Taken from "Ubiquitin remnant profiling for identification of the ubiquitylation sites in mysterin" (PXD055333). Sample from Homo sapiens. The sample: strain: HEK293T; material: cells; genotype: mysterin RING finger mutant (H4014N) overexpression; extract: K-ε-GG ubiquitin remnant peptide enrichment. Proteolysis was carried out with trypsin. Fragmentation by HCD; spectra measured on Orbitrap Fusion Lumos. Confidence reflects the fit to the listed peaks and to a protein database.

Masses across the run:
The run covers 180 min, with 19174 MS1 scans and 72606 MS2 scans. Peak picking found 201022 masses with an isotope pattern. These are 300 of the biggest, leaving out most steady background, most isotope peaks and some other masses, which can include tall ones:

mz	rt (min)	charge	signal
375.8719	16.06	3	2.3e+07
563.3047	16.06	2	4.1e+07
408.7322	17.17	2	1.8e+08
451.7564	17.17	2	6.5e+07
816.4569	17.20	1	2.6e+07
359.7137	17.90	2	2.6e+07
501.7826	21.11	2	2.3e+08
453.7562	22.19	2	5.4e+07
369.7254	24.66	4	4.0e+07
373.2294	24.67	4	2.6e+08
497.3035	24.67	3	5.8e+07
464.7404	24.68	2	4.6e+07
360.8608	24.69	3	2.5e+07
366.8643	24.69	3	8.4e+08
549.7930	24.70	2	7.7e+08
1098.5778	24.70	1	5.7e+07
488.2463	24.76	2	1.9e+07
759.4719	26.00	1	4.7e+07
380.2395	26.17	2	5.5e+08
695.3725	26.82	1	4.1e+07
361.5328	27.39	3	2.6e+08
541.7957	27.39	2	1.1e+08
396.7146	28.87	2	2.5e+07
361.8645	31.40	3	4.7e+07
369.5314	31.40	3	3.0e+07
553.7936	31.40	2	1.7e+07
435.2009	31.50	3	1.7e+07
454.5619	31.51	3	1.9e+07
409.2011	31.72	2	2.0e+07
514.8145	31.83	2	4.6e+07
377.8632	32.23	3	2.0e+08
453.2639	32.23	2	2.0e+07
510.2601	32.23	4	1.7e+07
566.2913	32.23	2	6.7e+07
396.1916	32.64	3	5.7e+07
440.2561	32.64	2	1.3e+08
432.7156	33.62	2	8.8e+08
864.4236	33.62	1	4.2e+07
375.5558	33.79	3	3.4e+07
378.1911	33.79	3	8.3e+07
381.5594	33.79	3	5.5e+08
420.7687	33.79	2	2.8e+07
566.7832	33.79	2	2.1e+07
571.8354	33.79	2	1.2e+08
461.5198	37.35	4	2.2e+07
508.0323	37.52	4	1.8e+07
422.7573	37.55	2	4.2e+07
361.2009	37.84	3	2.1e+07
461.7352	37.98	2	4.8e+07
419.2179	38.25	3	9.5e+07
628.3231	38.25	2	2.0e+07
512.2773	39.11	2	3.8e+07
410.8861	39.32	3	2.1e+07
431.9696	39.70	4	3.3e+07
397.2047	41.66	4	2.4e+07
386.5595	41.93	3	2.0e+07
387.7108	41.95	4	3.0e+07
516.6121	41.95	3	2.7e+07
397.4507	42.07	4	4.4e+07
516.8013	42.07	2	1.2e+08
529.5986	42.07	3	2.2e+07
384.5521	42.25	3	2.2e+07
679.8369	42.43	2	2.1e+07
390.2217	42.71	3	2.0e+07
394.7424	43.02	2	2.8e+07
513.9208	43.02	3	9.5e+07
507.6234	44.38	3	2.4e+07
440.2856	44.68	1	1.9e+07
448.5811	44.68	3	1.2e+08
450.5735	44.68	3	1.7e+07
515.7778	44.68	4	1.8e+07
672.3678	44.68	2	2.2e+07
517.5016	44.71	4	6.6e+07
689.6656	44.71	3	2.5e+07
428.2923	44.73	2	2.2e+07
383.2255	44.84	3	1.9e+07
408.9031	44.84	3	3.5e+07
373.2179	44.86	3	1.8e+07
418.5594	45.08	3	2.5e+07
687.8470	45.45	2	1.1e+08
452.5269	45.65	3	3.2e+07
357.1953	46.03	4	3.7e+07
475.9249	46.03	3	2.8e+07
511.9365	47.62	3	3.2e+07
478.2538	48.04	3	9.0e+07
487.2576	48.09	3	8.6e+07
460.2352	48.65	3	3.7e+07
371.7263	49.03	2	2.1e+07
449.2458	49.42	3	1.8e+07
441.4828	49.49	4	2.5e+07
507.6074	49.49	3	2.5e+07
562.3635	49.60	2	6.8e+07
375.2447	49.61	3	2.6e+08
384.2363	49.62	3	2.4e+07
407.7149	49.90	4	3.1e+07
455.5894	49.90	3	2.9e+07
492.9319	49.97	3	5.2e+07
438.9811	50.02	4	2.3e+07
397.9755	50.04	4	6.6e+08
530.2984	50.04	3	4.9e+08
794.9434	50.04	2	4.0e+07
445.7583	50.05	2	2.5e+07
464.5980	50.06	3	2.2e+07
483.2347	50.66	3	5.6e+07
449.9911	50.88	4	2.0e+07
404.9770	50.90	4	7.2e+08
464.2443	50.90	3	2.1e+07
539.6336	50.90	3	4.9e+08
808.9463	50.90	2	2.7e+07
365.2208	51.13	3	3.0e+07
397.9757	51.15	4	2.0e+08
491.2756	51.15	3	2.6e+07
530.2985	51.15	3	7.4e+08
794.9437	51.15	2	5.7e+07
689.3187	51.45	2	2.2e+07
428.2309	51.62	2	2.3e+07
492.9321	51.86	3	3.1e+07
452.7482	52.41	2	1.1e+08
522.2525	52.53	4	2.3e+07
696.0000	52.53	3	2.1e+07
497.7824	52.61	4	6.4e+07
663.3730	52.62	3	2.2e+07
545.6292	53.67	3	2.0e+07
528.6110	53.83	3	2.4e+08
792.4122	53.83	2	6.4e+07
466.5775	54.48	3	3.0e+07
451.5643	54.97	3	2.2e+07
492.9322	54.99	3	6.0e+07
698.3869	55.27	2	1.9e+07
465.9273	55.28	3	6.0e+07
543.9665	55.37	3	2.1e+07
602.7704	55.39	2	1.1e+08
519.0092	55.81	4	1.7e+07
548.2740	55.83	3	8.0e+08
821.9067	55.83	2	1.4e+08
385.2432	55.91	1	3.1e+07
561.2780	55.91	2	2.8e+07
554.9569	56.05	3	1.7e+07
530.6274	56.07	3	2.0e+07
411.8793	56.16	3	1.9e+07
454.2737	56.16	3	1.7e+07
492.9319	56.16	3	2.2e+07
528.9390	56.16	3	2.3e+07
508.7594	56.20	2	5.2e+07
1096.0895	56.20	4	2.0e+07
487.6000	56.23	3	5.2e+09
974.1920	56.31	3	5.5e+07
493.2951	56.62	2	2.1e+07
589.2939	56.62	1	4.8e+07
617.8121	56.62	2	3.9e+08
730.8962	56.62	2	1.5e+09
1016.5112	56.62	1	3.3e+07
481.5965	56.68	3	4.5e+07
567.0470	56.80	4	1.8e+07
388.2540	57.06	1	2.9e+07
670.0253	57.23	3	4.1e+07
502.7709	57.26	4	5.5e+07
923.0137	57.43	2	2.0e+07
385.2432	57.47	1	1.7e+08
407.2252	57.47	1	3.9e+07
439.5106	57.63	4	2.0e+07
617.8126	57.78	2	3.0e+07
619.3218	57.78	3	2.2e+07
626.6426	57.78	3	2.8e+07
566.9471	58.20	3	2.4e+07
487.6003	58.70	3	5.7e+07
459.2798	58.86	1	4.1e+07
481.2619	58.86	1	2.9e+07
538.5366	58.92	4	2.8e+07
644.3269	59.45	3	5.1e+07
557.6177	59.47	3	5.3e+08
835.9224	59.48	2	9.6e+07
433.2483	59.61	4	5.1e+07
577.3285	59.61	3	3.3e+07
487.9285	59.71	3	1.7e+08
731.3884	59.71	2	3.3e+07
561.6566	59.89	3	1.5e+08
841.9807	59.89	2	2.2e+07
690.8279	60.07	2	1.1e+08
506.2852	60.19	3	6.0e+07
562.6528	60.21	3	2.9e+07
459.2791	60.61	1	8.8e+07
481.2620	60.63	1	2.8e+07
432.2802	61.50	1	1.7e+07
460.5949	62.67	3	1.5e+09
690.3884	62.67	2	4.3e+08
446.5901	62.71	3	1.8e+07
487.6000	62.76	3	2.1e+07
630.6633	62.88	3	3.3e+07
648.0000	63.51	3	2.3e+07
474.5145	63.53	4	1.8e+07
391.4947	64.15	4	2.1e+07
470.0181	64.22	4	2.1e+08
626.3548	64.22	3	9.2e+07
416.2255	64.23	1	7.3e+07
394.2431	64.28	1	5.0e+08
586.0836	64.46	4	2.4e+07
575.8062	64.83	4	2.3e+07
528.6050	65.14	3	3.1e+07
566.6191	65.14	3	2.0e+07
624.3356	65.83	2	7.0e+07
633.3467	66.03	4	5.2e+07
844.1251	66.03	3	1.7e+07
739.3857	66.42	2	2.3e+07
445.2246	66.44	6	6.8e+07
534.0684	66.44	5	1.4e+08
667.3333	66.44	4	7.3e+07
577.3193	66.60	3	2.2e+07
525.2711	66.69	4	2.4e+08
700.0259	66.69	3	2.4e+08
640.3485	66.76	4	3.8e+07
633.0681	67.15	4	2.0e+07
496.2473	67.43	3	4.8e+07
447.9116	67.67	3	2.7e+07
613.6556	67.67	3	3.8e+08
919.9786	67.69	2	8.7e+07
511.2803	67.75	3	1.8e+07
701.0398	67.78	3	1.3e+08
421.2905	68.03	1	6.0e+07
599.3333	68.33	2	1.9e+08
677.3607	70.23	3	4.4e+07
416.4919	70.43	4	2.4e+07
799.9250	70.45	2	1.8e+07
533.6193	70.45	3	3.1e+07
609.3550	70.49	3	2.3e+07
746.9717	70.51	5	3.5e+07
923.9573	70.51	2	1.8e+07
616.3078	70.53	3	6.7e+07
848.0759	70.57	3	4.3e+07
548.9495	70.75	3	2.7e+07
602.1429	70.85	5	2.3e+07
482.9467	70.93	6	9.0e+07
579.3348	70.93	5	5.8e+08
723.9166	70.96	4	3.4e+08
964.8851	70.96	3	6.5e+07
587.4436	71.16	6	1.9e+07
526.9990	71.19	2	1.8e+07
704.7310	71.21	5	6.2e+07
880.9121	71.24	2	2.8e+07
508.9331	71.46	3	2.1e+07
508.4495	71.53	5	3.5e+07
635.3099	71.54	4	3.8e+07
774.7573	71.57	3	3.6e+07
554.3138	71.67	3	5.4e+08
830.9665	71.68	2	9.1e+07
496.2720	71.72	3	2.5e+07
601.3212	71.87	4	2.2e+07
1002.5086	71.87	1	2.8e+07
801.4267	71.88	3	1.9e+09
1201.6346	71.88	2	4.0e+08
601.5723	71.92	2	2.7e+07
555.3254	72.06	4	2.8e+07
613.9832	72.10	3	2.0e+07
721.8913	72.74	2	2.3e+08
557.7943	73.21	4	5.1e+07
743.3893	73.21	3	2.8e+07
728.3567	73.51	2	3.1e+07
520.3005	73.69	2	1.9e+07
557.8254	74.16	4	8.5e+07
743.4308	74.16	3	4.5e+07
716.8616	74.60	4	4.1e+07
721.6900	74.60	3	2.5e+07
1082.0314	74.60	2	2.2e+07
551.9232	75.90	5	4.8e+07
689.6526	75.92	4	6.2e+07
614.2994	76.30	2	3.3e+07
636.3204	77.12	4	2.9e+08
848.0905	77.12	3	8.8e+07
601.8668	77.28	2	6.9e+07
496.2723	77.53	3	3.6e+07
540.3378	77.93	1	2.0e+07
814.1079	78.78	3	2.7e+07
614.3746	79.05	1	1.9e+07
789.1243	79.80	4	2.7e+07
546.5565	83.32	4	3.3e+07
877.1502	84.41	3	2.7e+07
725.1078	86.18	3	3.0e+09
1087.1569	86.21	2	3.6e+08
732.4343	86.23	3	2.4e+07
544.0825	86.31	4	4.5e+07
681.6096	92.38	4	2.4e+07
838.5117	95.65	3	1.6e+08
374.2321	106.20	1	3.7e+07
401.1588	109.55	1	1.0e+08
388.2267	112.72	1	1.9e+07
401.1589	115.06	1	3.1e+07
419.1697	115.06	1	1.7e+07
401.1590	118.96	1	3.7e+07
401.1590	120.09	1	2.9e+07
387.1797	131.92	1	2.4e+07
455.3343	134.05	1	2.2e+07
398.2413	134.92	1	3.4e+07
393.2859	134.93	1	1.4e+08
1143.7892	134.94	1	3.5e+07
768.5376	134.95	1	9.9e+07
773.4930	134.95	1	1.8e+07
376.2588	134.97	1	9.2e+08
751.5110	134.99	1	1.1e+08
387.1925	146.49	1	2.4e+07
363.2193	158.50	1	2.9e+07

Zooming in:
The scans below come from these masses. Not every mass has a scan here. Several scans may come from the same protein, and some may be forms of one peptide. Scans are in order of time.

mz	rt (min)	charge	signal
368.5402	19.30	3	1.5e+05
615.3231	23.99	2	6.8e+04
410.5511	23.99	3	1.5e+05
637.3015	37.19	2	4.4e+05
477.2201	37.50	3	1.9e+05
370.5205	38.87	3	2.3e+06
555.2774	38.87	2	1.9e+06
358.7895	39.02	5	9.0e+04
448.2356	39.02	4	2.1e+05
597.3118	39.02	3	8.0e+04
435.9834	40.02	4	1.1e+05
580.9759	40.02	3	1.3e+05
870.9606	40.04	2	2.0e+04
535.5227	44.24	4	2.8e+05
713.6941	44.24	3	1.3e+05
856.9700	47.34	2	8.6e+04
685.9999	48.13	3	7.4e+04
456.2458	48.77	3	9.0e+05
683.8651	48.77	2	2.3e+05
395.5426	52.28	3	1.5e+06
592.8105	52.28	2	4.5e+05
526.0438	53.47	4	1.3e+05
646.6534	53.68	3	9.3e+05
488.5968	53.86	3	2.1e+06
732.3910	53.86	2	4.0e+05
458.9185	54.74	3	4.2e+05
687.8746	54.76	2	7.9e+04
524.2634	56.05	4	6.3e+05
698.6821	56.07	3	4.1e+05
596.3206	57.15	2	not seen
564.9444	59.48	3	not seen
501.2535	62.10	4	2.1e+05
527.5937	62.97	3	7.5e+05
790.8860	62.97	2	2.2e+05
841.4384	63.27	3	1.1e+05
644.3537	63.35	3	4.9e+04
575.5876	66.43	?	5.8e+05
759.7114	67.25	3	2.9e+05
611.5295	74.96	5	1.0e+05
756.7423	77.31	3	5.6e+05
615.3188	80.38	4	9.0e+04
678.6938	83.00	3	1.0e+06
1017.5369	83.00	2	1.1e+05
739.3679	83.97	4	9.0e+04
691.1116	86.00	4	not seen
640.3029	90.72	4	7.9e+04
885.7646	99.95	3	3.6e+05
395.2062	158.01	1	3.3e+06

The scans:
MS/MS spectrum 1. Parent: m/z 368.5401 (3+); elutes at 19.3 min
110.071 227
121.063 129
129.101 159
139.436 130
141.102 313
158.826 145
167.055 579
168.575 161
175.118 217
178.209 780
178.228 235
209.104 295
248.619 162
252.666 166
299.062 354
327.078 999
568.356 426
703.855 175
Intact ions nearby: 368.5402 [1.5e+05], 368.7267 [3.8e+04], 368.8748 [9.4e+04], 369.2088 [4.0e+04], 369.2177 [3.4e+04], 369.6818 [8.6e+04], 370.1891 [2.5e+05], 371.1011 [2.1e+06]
Possible identities: unassigned

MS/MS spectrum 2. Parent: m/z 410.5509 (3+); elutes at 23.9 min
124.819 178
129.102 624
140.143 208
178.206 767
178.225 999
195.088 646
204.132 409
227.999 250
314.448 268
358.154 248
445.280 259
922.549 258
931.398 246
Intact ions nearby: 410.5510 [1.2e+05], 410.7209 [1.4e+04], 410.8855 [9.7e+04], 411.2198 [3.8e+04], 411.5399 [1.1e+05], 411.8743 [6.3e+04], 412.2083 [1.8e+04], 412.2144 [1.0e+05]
Possible identities:
1. GHYK(gg)GQQIGK (90%)
Protein: Large ribosomal subunit protein uL24 (RPL26, P61254) (or a close relative)
Fragment annotation: b2 at 195.088, y1-H2O at 129.102, y2 at 204.132, y4 at 445.280, b3 at 358.154

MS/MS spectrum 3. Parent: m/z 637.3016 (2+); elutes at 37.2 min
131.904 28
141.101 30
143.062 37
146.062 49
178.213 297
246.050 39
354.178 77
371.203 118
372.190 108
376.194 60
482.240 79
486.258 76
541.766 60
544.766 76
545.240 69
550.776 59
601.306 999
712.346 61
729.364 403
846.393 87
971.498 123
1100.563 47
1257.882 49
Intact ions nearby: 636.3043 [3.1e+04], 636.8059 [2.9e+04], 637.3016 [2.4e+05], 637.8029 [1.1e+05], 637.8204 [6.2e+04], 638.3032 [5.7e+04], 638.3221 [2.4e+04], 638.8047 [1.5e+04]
Possible identities:
1. (ac)-MEK(gg)QPQNSR (99%)
Protein: Protein O-mannose kinase (POMK, Q9H5K3)
Fragment annotation: y5 at 601.306, y6 at 729.364, y7 at 971.498, int K(gg)Q at 371.203, int EK(gg) at 372.190, int QPQ at 354.178, y7^2 at 486.258, b3 at 545.240, y3 at 376.194, y8-H2O^2 at 541.766, y8^2 at 550.776, a1 at 146.062

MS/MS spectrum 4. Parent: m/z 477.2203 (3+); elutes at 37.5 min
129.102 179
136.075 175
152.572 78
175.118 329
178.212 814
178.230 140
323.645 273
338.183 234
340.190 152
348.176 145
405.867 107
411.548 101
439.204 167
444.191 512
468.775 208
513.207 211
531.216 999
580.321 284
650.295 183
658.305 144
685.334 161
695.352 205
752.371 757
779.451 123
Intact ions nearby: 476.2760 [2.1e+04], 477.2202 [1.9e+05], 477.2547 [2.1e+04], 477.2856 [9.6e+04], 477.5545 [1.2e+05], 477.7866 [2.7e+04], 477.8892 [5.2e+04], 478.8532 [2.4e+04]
Possible identities:
1. RGDDSFGDK(gg)YR (99%)
Protein: Eukaryotic translation initiation factor 4B (EIF4B, P23588)
Fragment annotation: b5 at 531.216, y5 at 752.371, b4 at 444.191, y1 at 175.118, y3 at 580.321, y2 at 338.183, b5-H2O at 513.207, y4 at 695.352, immonium Y at 136.075, y4^2 at 348.176

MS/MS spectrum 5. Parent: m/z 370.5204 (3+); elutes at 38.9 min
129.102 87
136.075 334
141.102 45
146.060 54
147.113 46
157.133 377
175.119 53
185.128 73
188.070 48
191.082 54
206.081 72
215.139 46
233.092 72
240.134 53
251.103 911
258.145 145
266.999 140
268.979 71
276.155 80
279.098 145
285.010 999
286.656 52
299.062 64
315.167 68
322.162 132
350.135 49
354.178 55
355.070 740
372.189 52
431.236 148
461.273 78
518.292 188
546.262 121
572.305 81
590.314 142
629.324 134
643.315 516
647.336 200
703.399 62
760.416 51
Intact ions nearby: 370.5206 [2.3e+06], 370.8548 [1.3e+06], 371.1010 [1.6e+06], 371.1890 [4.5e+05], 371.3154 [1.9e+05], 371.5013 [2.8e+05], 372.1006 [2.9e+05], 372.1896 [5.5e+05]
Possible identities:
1. DYALEK(gg)EK (99%)
Protein: DNA replication licensing factor MCM7 (MCM7, P33993)
Fragment annotation: a2 at 251.103, immonium Y at 136.075, y4 at 647.336, y3 at 518.292, b2 at 279.098, y2-H2O at 258.145, y4-H2O at 629.324, y1-H2O at 129.102, y2 at 276.155, y4-H2O^2 at 315.167, y5 at 760.416, b3 at 350.135, y1 at 147.113

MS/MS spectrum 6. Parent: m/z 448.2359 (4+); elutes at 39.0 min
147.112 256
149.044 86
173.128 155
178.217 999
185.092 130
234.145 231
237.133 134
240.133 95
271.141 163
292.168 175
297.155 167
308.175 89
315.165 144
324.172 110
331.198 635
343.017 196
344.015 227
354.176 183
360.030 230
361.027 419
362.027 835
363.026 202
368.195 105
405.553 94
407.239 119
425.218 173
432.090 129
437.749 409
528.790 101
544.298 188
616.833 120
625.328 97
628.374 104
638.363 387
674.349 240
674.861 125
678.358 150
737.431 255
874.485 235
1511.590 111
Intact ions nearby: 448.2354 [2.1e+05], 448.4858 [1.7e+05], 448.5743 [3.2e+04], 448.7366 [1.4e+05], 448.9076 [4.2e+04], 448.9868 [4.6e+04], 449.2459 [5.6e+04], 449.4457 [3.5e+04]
Possible identities:
1. EK(gg)AN(deam)GTTVHVGIHPSK (90%)
Protein: Large ribosomal subunit protein uL24 (RPL26, P61254) (or a close relative)
Fragment annotation: y3 at 331.198, y8^2 at 437.749, y6 at 638.363, y1 at 147.112, y7 at 737.431, y13^2 at 674.349, y8 at 874.485, y2 at 234.145, b2-H2O at 354.176, y8^3 at 292.168, b3-H2O at 425.218, int HVGI at 407.239, int GIH at 308.175

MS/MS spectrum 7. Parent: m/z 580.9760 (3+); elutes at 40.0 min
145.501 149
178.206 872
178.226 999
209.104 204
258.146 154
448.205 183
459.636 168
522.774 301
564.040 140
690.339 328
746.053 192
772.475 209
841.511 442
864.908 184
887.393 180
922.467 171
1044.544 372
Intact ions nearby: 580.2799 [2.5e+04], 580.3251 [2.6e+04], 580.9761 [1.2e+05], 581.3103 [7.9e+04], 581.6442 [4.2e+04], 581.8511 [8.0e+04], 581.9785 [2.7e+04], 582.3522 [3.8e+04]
Possible identities:
1. EKPQTLPSAVK(gg)GDEK (90%)
Protein: Nuclear inhibitor of protein phosphatase 1 (PPP1R8, Q12972)
Fragment annotation: y9 at 1044.544, y5 at 690.339, y9^2 at 522.774, y4 at 448.205, b2 at 258.146

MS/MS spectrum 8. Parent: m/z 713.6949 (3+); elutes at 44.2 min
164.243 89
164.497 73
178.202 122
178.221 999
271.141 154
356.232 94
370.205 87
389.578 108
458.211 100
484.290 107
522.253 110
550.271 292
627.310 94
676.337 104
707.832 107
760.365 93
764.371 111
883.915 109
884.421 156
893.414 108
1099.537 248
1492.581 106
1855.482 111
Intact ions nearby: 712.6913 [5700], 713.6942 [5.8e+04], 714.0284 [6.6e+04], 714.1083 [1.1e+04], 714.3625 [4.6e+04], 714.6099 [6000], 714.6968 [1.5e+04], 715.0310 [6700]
Possible identities:
1. LK(gg)QQIAEDPELTHSSSNK (90%)
Protein: Ras-related protein Rab-23 (RAB23, Q9ULC3)
Fragment annotation: y10^2 at 550.271, y10 at 1099.537, y16-NH3^2+i at 884.421, y14^2 at 764.371, y5 at 522.253, y16-NH3^2 at 883.915, y13^2 at 707.832, b3 at 484.290, b2 at 356.232, y7 at 760.365

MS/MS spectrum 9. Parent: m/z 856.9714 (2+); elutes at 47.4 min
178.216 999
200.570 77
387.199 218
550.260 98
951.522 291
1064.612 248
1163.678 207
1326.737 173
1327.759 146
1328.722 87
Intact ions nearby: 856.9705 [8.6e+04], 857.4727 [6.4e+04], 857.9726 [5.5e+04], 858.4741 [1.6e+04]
Possible identities:
1. (pyro)-QFKYGNQLVRLAHR (60%)
2. none of these (40%)
Protein: DNA replication licensing factor MCM7 (MCM7, P33993), if the peptide is right
Fragment annotation: b3 at 387.199, y10 at 1163.678, y11 at 1326.737, b4 at 550.260

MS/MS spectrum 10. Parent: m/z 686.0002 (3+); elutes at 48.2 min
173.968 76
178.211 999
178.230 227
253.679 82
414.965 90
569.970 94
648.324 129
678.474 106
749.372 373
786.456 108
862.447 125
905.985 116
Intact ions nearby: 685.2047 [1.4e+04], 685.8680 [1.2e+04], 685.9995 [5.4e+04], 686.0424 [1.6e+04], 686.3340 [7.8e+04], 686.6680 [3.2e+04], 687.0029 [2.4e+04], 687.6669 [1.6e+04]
Possible identities:
1. NK(gg)GVYSSTNELTTDSTPK (60%)
2. none of these (40%)
Protein: NEDD4-binding protein 1 (N4BP1, O75113), if the peptide is right
Fragment annotation: y7 at 749.372, y6 at 648.324, y8 at 862.447

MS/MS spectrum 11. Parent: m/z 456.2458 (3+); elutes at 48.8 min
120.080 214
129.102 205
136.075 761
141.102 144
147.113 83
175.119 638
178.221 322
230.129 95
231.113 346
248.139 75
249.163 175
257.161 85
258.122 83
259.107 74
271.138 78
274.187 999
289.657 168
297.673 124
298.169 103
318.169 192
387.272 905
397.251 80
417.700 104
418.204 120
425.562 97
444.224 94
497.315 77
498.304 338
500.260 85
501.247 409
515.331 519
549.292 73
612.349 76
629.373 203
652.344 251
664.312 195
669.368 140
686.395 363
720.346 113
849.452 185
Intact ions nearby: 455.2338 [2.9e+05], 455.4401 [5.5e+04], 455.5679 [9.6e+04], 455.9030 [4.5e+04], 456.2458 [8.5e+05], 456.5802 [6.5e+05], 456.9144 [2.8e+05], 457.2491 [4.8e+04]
Possible identities:
1. QFK(gg)YGNQLVR (99%)
Protein: DNA replication licensing factor MCM7 (MCM7, P33993)
Fragment annotation: y2 at 274.187, y3 at 387.272, immonium Y at 136.075, y1 at 175.119, y4 at 515.331, b3-NH3 at 501.247, y6 at 686.395, y4-NH3 at 498.304, immonium F at 120.080, y5 at 629.373, b4-NH3 at 664.312, y7 at 849.452, y6-NH3 at 669.368, b5-H2O at 720.346, b6-H2O^2 at 417.700, y2-NH3 at 257.161, b3-H2O at 500.260, b2-H2O at 258.122, y5-NH3 at 612.349, a2 at 248.139, b2-NH3 at 259.107

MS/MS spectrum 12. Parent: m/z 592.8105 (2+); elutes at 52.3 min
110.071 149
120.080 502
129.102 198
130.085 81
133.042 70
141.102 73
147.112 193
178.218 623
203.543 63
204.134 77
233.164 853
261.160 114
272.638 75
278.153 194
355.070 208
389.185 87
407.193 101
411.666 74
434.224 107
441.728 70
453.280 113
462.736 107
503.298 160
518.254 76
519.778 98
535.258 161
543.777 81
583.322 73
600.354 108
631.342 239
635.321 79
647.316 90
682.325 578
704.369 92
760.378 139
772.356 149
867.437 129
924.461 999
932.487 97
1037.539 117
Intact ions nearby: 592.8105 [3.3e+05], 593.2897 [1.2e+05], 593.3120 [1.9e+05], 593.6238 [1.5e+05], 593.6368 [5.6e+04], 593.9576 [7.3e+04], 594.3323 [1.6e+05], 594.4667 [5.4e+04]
Possible identities:
1. FIK(gg)FQEMK (99%)
Protein: DNA replication licensing factor MCM7 (MCM7, P33993)
Fragment annotation: y6 at 924.461, a2 at 233.164, y5 at 682.325, immonium F at 120.080, y1-H2O at 129.102, y2 at 278.153, y1 at 147.112, y4 at 535.258, b3 at 503.298, y7 at 1037.539, b2 at 261.160, y6^2 at 462.736, y3 at 407.193, int K(gg)FQE at 647.316, y3-H2O at 389.185, y1-NH3 at 130.085

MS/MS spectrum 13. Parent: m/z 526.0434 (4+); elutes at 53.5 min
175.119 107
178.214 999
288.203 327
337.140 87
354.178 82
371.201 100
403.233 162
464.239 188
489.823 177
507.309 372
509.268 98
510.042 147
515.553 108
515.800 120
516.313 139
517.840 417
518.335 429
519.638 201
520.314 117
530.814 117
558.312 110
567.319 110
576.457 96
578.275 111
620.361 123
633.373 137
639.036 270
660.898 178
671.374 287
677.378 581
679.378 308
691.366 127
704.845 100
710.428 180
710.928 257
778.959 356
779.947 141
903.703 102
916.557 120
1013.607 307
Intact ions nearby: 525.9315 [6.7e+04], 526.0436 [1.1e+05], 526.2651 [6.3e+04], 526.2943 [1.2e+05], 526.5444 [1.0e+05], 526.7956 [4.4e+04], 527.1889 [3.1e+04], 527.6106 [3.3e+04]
Possible identities:
1. AN(deam)GTTVHVGIHPSK(gg)VVITR (65%)
2. none of these (35%)
Protein: Large ribosomal subunit protein uL24 (RPL26, P61254) (or a close relative), if the peptide is right
Fragment annotation: y18^3 at 677.378, y8^2 at 507.309, y13^2 at 778.959, y8 at 1013.607, y17^3 at 639.036, y12^2+i at 710.928, y13^3 at 519.638, y12^2 at 710.428, y11^2 at 660.898, y7 at 916.557, y9-NH3^2 at 567.319, y1 at 175.119

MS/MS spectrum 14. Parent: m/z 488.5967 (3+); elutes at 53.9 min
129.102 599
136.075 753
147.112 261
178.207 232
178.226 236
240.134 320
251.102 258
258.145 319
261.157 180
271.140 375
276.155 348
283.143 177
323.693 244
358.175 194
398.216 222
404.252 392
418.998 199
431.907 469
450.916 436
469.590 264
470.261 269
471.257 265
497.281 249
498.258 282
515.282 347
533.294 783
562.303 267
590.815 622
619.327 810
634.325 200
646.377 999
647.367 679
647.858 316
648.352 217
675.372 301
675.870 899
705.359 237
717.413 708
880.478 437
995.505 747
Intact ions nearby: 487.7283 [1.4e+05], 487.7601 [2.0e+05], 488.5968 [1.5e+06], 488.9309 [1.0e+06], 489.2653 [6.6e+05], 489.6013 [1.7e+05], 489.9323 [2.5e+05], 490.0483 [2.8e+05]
Possible identities:
1. (ac)-ALK(gg)DYALEKEK (99%)
Protein: DNA replication licensing factor MCM7 (MCM7, P33993)
Fragment annotation: y5 at 646.377, y10^2 at 675.870, y9^2 at 619.327, y4 at 533.294, immonium Y at 136.075, y8 at 995.505, y6 at 717.413, y1-H2O at 129.102, y7 at 880.478, y10^3 at 450.916, y3 at 404.252, y2 at 276.155, y4-H2O at 515.282, y2-H2O at 258.145, y8^2 at 498.258, int LK(gg)D at 471.257, y1 at 147.112, y5^2 at 323.693, int LK(gg)DY at 634.325, int K(gg)D at 358.175

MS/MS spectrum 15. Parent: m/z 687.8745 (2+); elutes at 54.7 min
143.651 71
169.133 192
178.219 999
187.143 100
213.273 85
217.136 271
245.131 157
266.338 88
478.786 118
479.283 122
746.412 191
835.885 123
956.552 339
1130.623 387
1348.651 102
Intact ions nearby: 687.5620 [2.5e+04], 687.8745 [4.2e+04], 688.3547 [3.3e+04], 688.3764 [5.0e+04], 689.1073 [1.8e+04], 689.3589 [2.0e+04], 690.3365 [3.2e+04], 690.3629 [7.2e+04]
Possible identities:
1. IMSSPLSK(gg)ELR (90%)
Protein: Large ribosomal subunit protein uL24 (RPL26, P61254) (or a close relative)
Fragment annotation: y9 at 1130.623, y7 at 956.552, a2 at 217.136, y5 at 746.412, b2 at 245.131, y7^2+i at 479.283, y7^2 at 478.786

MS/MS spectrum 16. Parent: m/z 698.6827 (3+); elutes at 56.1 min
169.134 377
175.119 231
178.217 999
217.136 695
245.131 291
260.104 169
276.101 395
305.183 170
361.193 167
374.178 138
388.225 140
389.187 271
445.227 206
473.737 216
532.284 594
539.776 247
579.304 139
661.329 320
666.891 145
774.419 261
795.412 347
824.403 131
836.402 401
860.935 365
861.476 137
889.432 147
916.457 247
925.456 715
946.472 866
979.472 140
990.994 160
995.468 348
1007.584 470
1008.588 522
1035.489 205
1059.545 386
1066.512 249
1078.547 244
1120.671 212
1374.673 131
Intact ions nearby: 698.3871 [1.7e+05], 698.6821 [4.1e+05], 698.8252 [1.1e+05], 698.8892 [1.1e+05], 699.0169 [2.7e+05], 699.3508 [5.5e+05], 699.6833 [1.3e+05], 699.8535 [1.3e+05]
Possible identities:
1. LMEMSKDSLLGDK(gg)GQTAR (99%)
Protein: DNA replication licensing factor MCM7 (MCM7, P33993)
Fragment annotation: y8 at 946.472, y16^2 at 925.456, a2 at 217.136, y5 at 532.284, y9 at 1059.545, y15^2 at 860.935, y14^2 at 795.412, b2 at 245.131, y6 at 774.419, y16-H2O^2 at 916.457, y1 at 175.119, y8^2 at 473.737, y7^2 at 445.227, b9 at 1035.489, y17^2 at 990.994, y7 at 889.432, b3 at 374.178, y12 at 1374.673

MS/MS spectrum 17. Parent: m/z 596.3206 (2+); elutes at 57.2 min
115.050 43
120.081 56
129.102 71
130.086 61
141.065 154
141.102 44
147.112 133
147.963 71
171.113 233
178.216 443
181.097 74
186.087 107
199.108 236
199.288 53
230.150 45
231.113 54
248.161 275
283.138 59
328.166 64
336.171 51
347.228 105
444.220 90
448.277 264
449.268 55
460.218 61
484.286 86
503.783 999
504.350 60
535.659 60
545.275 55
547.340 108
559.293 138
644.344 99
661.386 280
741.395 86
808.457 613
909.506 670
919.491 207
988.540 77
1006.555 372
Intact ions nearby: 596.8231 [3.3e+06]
Possible identities: none found

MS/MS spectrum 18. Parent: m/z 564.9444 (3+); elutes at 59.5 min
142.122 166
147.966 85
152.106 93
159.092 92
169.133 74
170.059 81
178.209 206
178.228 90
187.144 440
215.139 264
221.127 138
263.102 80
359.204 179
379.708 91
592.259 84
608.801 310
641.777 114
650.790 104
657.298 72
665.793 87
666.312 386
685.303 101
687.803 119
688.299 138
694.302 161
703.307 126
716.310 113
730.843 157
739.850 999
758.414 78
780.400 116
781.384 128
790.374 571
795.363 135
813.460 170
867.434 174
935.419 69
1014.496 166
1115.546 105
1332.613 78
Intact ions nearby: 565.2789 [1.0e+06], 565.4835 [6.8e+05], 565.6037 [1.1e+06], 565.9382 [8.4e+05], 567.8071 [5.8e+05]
Possible identities: none found

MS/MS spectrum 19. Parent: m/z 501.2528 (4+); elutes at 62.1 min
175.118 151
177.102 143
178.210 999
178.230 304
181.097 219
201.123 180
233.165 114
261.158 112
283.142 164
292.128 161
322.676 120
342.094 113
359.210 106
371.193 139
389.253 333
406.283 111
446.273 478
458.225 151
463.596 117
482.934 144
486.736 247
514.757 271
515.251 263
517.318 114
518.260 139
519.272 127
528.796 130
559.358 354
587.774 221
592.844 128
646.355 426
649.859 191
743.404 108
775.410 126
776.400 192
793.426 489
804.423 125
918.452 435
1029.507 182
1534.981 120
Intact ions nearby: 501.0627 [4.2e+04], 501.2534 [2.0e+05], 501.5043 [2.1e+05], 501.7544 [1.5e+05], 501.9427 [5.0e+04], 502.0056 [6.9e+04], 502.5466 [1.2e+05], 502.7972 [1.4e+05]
Possible identities:
1. KFLQEFYQDDELGK(gg)K (85%)
2. KFLQEFYQDDELGKK(gg) (15%)
The site of the modification is ambiguous.
Protein: DNA replication licensing factor MCM7 (MCM7, P33993)
Fragment annotation under the best match: b6 at 793.426, y3 at 446.273, y7 at 918.452, b5 at 646.355, y4 at 559.358, b3 at 389.253, y8-H2O^2 at 514.757, y8-NH3^2 at 515.251, b6-NH3 at 776.400, int LQE at 371.193, int FLQE at 518.260, b6-H2O at 775.410, b4 at 517.318

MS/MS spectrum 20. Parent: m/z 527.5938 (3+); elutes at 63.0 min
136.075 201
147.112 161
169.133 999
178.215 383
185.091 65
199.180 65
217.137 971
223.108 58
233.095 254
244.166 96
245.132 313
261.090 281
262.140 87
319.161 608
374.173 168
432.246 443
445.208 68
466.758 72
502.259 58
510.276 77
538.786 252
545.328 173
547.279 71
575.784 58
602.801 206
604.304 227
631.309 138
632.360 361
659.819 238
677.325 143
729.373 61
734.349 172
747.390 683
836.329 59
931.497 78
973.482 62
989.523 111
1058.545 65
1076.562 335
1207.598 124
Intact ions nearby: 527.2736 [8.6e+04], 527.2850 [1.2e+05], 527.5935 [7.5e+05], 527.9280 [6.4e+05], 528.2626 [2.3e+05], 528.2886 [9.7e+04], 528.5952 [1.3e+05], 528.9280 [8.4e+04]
Against scan 16, the neutral mass is about 513.27 Da lighter. Shared peaks include scan 16's b2 and b3. Shifted by that mass, divided by the ion's charge: scan 16's y14^2 to 538.786 (y9^2 here), y15^2 to 604.304 (y10^2 here), y17^2 to 734.349 (y12^2 here).
Possible identities:
1. LMEMSK(gg)DSLLGDK (99%)
Protein: DNA replication licensing factor MCM7 (MCM7, P33993)
Fragment annotation: a2 at 217.137, y7 at 747.390, y3 at 319.161, y4 at 432.246, y6 at 632.360, y9 at 1076.562, b2 at 245.132, int ME at 261.090, int ME-CO at 233.095, y9^2 at 538.786, y11-H2O^2 at 659.819, y10^2 at 604.304, y5 at 545.328, y12^2 at 734.349, b3 at 374.173, y1 at 147.112, y10 at 1207.598, y8 at 989.523, y2 at 262.140, y9-H2O at 1058.545, y7-H2O at 729.373

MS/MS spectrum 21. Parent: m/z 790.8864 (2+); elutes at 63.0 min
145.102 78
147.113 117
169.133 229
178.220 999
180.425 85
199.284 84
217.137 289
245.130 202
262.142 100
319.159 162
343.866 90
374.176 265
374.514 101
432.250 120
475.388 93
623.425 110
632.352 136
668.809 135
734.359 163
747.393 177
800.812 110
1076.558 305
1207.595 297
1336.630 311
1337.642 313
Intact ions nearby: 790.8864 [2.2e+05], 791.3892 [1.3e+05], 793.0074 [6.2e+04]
Same neutral mass as scan 20, in a different charge state and at about the same time. Recurring here: that scan's y2, y3, y4, y6, y7, y9, y10 and y12^2.
Possible identities:
1. LMEMSK(gg)DSLLGDK (99%)
Protein: DNA replication licensing factor MCM7 (MCM7, P33993)
Fragment annotation: y11+i at 1337.642, y11 at 1336.630, y9 at 1076.558, y10 at 1207.595, a2 at 217.137, b3 at 374.176, b2 at 245.130, y7 at 747.393, y12^2 at 734.359, y3 at 319.159, y6 at 632.352, y4 at 432.250, y1 at 147.113, y2 at 262.142

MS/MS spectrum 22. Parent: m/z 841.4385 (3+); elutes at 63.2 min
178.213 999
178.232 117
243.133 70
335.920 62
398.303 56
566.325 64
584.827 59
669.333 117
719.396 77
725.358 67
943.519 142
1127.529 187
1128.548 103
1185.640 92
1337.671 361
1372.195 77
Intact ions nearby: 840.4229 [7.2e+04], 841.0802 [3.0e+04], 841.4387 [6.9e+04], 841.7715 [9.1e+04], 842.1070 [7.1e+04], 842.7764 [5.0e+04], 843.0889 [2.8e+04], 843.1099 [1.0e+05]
Possible identities:
1. LEPHK(gg)PQQIPIDSTVSFGASTR (60%)
2. none of these (40%)
Protein: Nuclear inhibitor of protein phosphatase 1 (PPP1R8, Q12972), if the peptide is right
Fragment annotation: y13 at 1337.671, y11 at 1127.529, y13^2 at 669.333, b9 at 1185.640, b5 at 719.396, b2 at 243.133, y7 at 725.358

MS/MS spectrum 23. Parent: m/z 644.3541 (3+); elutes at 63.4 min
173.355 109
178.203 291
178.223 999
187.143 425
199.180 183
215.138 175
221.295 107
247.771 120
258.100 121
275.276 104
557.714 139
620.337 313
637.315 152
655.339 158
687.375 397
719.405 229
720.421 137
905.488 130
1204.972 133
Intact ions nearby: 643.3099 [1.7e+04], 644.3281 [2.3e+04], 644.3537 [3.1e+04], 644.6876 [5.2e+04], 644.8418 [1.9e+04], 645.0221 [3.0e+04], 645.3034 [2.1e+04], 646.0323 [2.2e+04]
Possible identities:
1. TLETLPEK(gg)SVVGTSSLR (90%)
Protein: Porphobilinogen deaminase (HMBS, P08397)
Fragment annotation: a2 at 187.143, y12^2 at 687.375, y6 at 620.337, y7 at 719.405, b2 at 215.138, int PEK(gg)SV at 655.339

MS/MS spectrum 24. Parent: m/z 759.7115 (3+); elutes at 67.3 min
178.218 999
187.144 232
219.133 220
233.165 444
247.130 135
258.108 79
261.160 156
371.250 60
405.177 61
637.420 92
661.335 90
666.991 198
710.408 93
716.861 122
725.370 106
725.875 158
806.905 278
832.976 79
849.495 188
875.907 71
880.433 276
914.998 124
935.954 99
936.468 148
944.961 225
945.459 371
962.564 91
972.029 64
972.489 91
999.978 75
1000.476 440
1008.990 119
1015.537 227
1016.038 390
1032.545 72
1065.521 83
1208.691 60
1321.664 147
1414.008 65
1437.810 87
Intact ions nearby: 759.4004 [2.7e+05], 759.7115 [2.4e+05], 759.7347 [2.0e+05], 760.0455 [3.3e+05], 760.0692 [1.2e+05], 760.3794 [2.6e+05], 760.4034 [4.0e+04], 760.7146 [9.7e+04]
Possible identities:
1. FLQEFYQDDELGKK(gg)QFK (50%)
2. FLQEFYQDDELGK(gg)KQFK (45%)
The site of the modification is ambiguous.
Protein: DNA replication licensing factor MCM7 (MCM7, P33993)
Fragment annotation under the best match: a2 at 233.165, y15-NH3^2 at 1000.476, y14^2+i at 945.459, y12^2 at 806.905, y13^2 at 880.433, y14^2 at 944.961, y6 at 849.495, y11^2+i at 725.875, b2 at 261.160, y10 at 1321.664, y11-NH3^2 at 716.861, y15^2 at 1008.990, y11^2 at 725.370, y14-H2O^2 at 935.954, y7 at 962.564, y10^2 at 661.335, y16^2 at 1065.521, int QE at 258.108, y15-H2O^2 at 999.978, int QEF at 405.177

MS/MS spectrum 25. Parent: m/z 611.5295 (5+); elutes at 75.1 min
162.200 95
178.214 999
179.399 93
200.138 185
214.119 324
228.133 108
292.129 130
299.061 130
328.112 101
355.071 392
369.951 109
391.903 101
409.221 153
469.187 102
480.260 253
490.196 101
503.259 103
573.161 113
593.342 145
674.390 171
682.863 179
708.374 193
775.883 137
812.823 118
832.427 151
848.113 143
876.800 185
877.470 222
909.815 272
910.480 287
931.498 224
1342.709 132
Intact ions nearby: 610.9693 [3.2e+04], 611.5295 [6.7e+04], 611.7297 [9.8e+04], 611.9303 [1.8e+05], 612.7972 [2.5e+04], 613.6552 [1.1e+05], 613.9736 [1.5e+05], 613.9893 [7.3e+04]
Possible identities:
1. VNLVSGHVK(gg)TQLIAHDKEVYDIAFSR (90%)
Protein: DDB1- and CUL4-associated factor 7 (DCAF7, P61962)
Fragment annotation: b2 at 214.119, y23^3 at 909.815, y4 at 480.260, b24^3 at 931.498, y6 at 708.374, y22^3 at 876.800, y3 at 409.221, y14^2 at 832.427, y5 at 593.342, y13^2 at 775.883

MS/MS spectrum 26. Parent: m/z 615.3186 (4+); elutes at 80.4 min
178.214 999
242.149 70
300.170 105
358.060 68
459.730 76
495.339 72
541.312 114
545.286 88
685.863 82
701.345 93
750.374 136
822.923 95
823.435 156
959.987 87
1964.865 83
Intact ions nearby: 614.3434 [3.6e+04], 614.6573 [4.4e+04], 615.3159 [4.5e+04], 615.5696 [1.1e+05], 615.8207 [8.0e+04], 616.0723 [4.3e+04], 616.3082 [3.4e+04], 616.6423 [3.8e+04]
Possible identities:
1. IWLQLC(cam)GAQEAVHSAK(gg)EYIK (55%)
2. none of these (45%)
Protein: NEDD4-binding protein 1 (N4BP1, O75113), if the peptide is right
Fragment annotation: y12-NH3^2 at 750.374, b4 at 541.312, b2 at 300.170, y14^2 at 822.923, y8^2 at 545.286, y11-H2O^2 at 685.863

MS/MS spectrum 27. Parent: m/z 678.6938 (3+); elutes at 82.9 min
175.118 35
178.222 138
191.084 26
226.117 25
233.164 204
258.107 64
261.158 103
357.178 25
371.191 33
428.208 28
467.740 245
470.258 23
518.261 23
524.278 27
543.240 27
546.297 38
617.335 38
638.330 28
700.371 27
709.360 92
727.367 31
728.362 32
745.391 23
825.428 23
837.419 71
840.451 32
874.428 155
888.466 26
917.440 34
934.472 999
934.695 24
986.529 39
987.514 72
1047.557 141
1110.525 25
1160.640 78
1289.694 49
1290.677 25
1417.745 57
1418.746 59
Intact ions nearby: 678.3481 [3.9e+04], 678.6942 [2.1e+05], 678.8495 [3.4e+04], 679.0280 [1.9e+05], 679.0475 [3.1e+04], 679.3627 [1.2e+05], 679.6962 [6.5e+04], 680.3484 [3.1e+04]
Possible identities:
1. LFADAVQELLPQYK(gg)ER (99%)
Protein: DNA replication licensing factor MCM7 (MCM7, P33993)
Fragment annotation: y6 at 934.472, y6^2 at 467.740, a2 at 233.164, b8 at 874.428, y7 at 1047.557, b2 at 261.158, y4 at 709.360, y8 at 1160.640, b9 at 987.514, y5 at 837.419, int QE at 258.107, y10+i at 1418.746, y10 at 1417.745, y9 at 1289.694, b6 at 617.335, y3 at 546.297, y1 at 175.118, y6-NH3 at 917.440, int QEL at 371.191, b7-NH3 at 728.362, b7-H2O at 727.367, y7^2 at 524.278, y10-H2O^2 at 700.371, int VQE at 357.178, int PQ at 226.117, b5 at 518.261, b7 at 745.391, int VQEL at 470.258

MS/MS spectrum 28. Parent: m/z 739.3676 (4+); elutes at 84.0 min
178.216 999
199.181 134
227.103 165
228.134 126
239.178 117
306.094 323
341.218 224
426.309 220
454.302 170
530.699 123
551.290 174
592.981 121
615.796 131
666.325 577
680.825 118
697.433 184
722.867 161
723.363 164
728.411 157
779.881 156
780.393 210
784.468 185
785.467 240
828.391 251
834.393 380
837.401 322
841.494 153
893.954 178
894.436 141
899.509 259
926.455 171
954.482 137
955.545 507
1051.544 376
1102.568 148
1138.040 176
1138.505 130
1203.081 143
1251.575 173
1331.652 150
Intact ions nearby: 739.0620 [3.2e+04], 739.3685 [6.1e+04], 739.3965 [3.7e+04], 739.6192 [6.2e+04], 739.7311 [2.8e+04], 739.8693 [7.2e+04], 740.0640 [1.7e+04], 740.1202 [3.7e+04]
Possible identities:
1. GLLGLPEEETELDNLTEFNTAHNK(gg)R (90%)
Protein: Nuclear inhibitor of protein phosphatase 1 (PPP1R8, Q12972)
Fragment annotation: y10^2 at 666.325, y20^3 at 834.393, y13^2 at 837.401, y13-H2O^2 at 828.391, b4 at 341.218, a5 at 426.309, y14^2 at 893.954, y18^2 at 1138.040, y8^2 at 551.290, b5 at 454.302, y11^2+i at 723.363, y11^2 at 722.867, y12^2 at 779.881, y10 at 1331.652, y7 at 954.482, y9^2 at 615.796

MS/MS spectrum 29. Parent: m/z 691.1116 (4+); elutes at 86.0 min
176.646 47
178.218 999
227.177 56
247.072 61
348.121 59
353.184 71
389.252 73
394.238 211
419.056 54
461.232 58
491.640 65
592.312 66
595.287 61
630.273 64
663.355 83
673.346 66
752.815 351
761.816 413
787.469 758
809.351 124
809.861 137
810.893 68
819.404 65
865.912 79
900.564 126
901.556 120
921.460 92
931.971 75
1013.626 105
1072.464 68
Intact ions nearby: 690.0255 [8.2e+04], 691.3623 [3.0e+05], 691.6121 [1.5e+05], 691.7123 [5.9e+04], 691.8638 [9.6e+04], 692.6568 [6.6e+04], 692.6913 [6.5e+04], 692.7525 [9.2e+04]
Possible identities:
1. QFVEAHADNYTMDLLILPTSLK(gg)K (50%)
2. QFVEAHADNYTMDLLILPTSLKK(gg) (10%)
3. none of these (40%)
The site of the modification is ambiguous.
Protein: NEDD4-binding protein 1 (N4BP1, O75113), if the peptide is right
Fragment annotation under the best match: y6 at 787.469, b13^2 at 761.816, b13-H2O^2 at 752.815, y6^2 at 394.238, y7 at 900.564, b14-H2O^2 at 809.351, y8 at 1013.626, y2 at 389.252, b11-NH3^2 at 630.273, int TMD at 348.121, int LL at 227.177

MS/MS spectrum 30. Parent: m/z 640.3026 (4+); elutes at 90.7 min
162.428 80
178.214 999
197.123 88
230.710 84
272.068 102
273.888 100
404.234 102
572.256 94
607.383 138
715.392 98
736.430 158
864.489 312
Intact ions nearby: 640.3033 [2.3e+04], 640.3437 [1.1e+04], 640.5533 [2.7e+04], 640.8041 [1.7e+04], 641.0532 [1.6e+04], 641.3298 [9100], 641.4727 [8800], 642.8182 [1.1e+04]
Possible identities:
1. EC(cam)YPK(gg)DMHC(cam)IFVGAESLFLK (60%)
2. none of these (40%)
Protein: NEDD4-binding protein 1 (N4BP1, O75113), if the peptide is right
Fragment annotation: y8 at 864.489, y6 at 736.430, y5 at 607.383, y7^2 at 404.234, b2-H2O at 272.068

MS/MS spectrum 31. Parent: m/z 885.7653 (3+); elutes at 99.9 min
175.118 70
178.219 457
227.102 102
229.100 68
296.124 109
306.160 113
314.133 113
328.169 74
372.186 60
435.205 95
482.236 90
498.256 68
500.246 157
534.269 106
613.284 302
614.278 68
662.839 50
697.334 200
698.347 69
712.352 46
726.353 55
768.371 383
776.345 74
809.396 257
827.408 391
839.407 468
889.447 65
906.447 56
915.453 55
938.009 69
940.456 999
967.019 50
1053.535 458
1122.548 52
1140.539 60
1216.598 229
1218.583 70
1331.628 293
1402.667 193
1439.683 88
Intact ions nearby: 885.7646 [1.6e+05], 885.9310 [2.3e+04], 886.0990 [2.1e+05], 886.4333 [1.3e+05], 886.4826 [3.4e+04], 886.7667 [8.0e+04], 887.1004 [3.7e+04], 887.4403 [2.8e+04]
Possible identities:
1. EK(gg)QPMVPESLADYITAAYVEMR (99%)
Protein: DNA replication licensing factor MCM7 (MCM7, P33993)
Fragment annotation: y8 at 940.456, y7 at 839.407, y9 at 1053.535, b6 at 827.408, y6 at 768.371, int PESLAD at 613.284, y11 at 1331.628, b6-H2O at 809.396, y10 at 1216.598, y5 at 697.334, y12 at 1402.667, b3 at 500.246, y2 at 306.160, int PES at 314.133, int PES-H2O at 296.124, y4 at 534.269, int PE at 227.102, y3 at 435.205, b3-H2O at 482.236, b12 at 1439.683, int PMV at 328.169, y1 at 175.118, int PESLA at 498.256, int PM at 229.100, b9 at 1140.539, b2 at 372.186, b7-H2O at 906.447, b11^2 at 662.839

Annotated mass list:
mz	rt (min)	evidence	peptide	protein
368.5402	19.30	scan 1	unknown	-
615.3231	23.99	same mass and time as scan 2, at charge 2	GHYK(gg)GQQIGK	RPL26 (or a close relative)
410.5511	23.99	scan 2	GHYK(gg)GQQIGK	RPL26 (or a close relative)
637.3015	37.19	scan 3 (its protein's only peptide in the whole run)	(ac)-MEK(gg)QPQNSR	POMK (rests on one peptide)
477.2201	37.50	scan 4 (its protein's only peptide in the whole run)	RGDDSFGDK(gg)YR	EIF4B (rests on one peptide)
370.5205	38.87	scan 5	DYALEK(gg)EK	MCM7
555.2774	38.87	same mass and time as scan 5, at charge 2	DYALEK(gg)EK	MCM7
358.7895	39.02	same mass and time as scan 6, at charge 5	EK(gg)AN(deam)GTTVHVGIHPSK	RPL26 (or a close relative)
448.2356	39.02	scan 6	EK(gg)AN(deam)GTTVHVGIHPSK	RPL26 (or a close relative)
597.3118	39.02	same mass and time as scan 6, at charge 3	EK(gg)AN(deam)GTTVHVGIHPSK	RPL26 (or a close relative)
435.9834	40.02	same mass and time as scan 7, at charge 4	EKPQTLPSAVK(gg)GDEK	PPP1R8
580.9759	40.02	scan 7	EKPQTLPSAVK(gg)GDEK	PPP1R8
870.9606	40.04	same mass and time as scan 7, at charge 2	EKPQTLPSAVK(gg)GDEK	PPP1R8
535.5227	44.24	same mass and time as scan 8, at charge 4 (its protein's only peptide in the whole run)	LK(gg)QQIAEDPELTHSSSNK	RAB23 (rests on one peptide)
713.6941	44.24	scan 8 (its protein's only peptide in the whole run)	LK(gg)QQIAEDPELTHSSSNK	RAB23 (rests on one peptide)
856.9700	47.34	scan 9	(pyro)-QFKYGNQLVRLAHR (uncertain)	MCM7, if the peptide is right
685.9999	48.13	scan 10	NK(gg)GVYSSTNELTTDSTPK (uncertain)	N4BP1, if the peptide is right
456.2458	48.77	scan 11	QFK(gg)YGNQLVR	MCM7
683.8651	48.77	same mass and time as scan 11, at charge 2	QFK(gg)YGNQLVR	MCM7
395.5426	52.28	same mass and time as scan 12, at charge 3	FIK(gg)FQEMK	MCM7
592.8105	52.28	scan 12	FIK(gg)FQEMK	MCM7
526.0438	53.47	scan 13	AN(deam)GTTVHVGIHPSK(gg)VVITR (uncertain)	RPL26 (or a close relative), if the peptide is right
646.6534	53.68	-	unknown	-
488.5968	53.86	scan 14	(ac)-ALK(gg)DYALEKEK	MCM7
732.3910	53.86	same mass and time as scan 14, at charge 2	(ac)-ALK(gg)DYALEKEK	MCM7
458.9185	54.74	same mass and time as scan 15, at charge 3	IMSSPLSK(gg)ELR	RPL26 (or a close relative)
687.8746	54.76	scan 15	IMSSPLSK(gg)ELR	RPL26 (or a close relative)
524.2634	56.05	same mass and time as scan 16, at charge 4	LMEMSKDSLLGDK(gg)GQTAR	MCM7
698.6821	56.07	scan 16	LMEMSKDSLLGDK(gg)GQTAR	MCM7
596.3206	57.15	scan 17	unknown	-
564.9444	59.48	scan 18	unknown	-
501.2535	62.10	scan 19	KFLQEFYQDDELGK(gg)K (site uncertain)	MCM7
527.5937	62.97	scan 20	LMEMSK(gg)DSLLGDK	MCM7
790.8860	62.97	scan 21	LMEMSK(gg)DSLLGDK	MCM7
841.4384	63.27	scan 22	LEPHK(gg)PQQIPIDSTVSFGASTR (uncertain)	PPP1R8, if the peptide is right
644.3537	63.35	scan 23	TLETLPEK(gg)SVVGTSSLR	HMBS
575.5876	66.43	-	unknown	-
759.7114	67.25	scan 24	FLQEFYQDDELGKK(gg)QFK (site uncertain)	MCM7
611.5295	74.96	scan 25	VNLVSGHVK(gg)TQLIAHDKEVYDIAFSR	DCAF7
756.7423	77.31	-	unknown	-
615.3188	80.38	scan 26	IWLQLC(cam)GAQEAVHSAK(gg)EYIK (uncertain)	N4BP1, if the peptide is right
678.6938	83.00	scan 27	LFADAVQELLPQYK(gg)ER	MCM7
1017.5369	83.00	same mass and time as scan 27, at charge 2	LFADAVQELLPQYK(gg)ER	MCM7
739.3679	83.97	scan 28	GLLGLPEEETELDNLTEFNTAHNK(gg)R	PPP1R8
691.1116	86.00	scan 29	QFVEAHADNYTMDLLILPTSLK(gg)K (only a guess)	N4BP1, if the peptide is right
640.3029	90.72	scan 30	EC(cam)YPK(gg)DMHC(cam)IFVGAESLFLK (uncertain)	N4BP1, if the peptide is right
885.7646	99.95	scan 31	EK(gg)QPMVPESLADYITAAYVEMR	MCM7
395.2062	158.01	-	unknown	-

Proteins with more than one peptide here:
- Scans 2, 6 and 15: 3 peptides of Large ribosomal subunit protein uL24 (RPL26, P61254). These scans cover residues 29-39, 60-69 and 88-103 of its 145 residues. Each could also come from a close relative. Scan 13 may belong here too.
- Scans 5, 11, 12, 14, 16, 19, 20, 21, 24, 27 and 31: 10 peptides of DNA replication licensing factor MCM7 (MCM7, P33993). These scans cover residues 2-12, 15-39, 76-91, 229-236, 568-589 and 636-653 of its 719 residues. Scan 9 may belong here too.
- Scans 7 and 28: 2 peptides of Nuclear inhibitor of protein phosphatase 1 (PPP1R8, Q12972). These scans cover residues 128-142 and 152-176 of its 351 residues. Scan 22 may belong here too.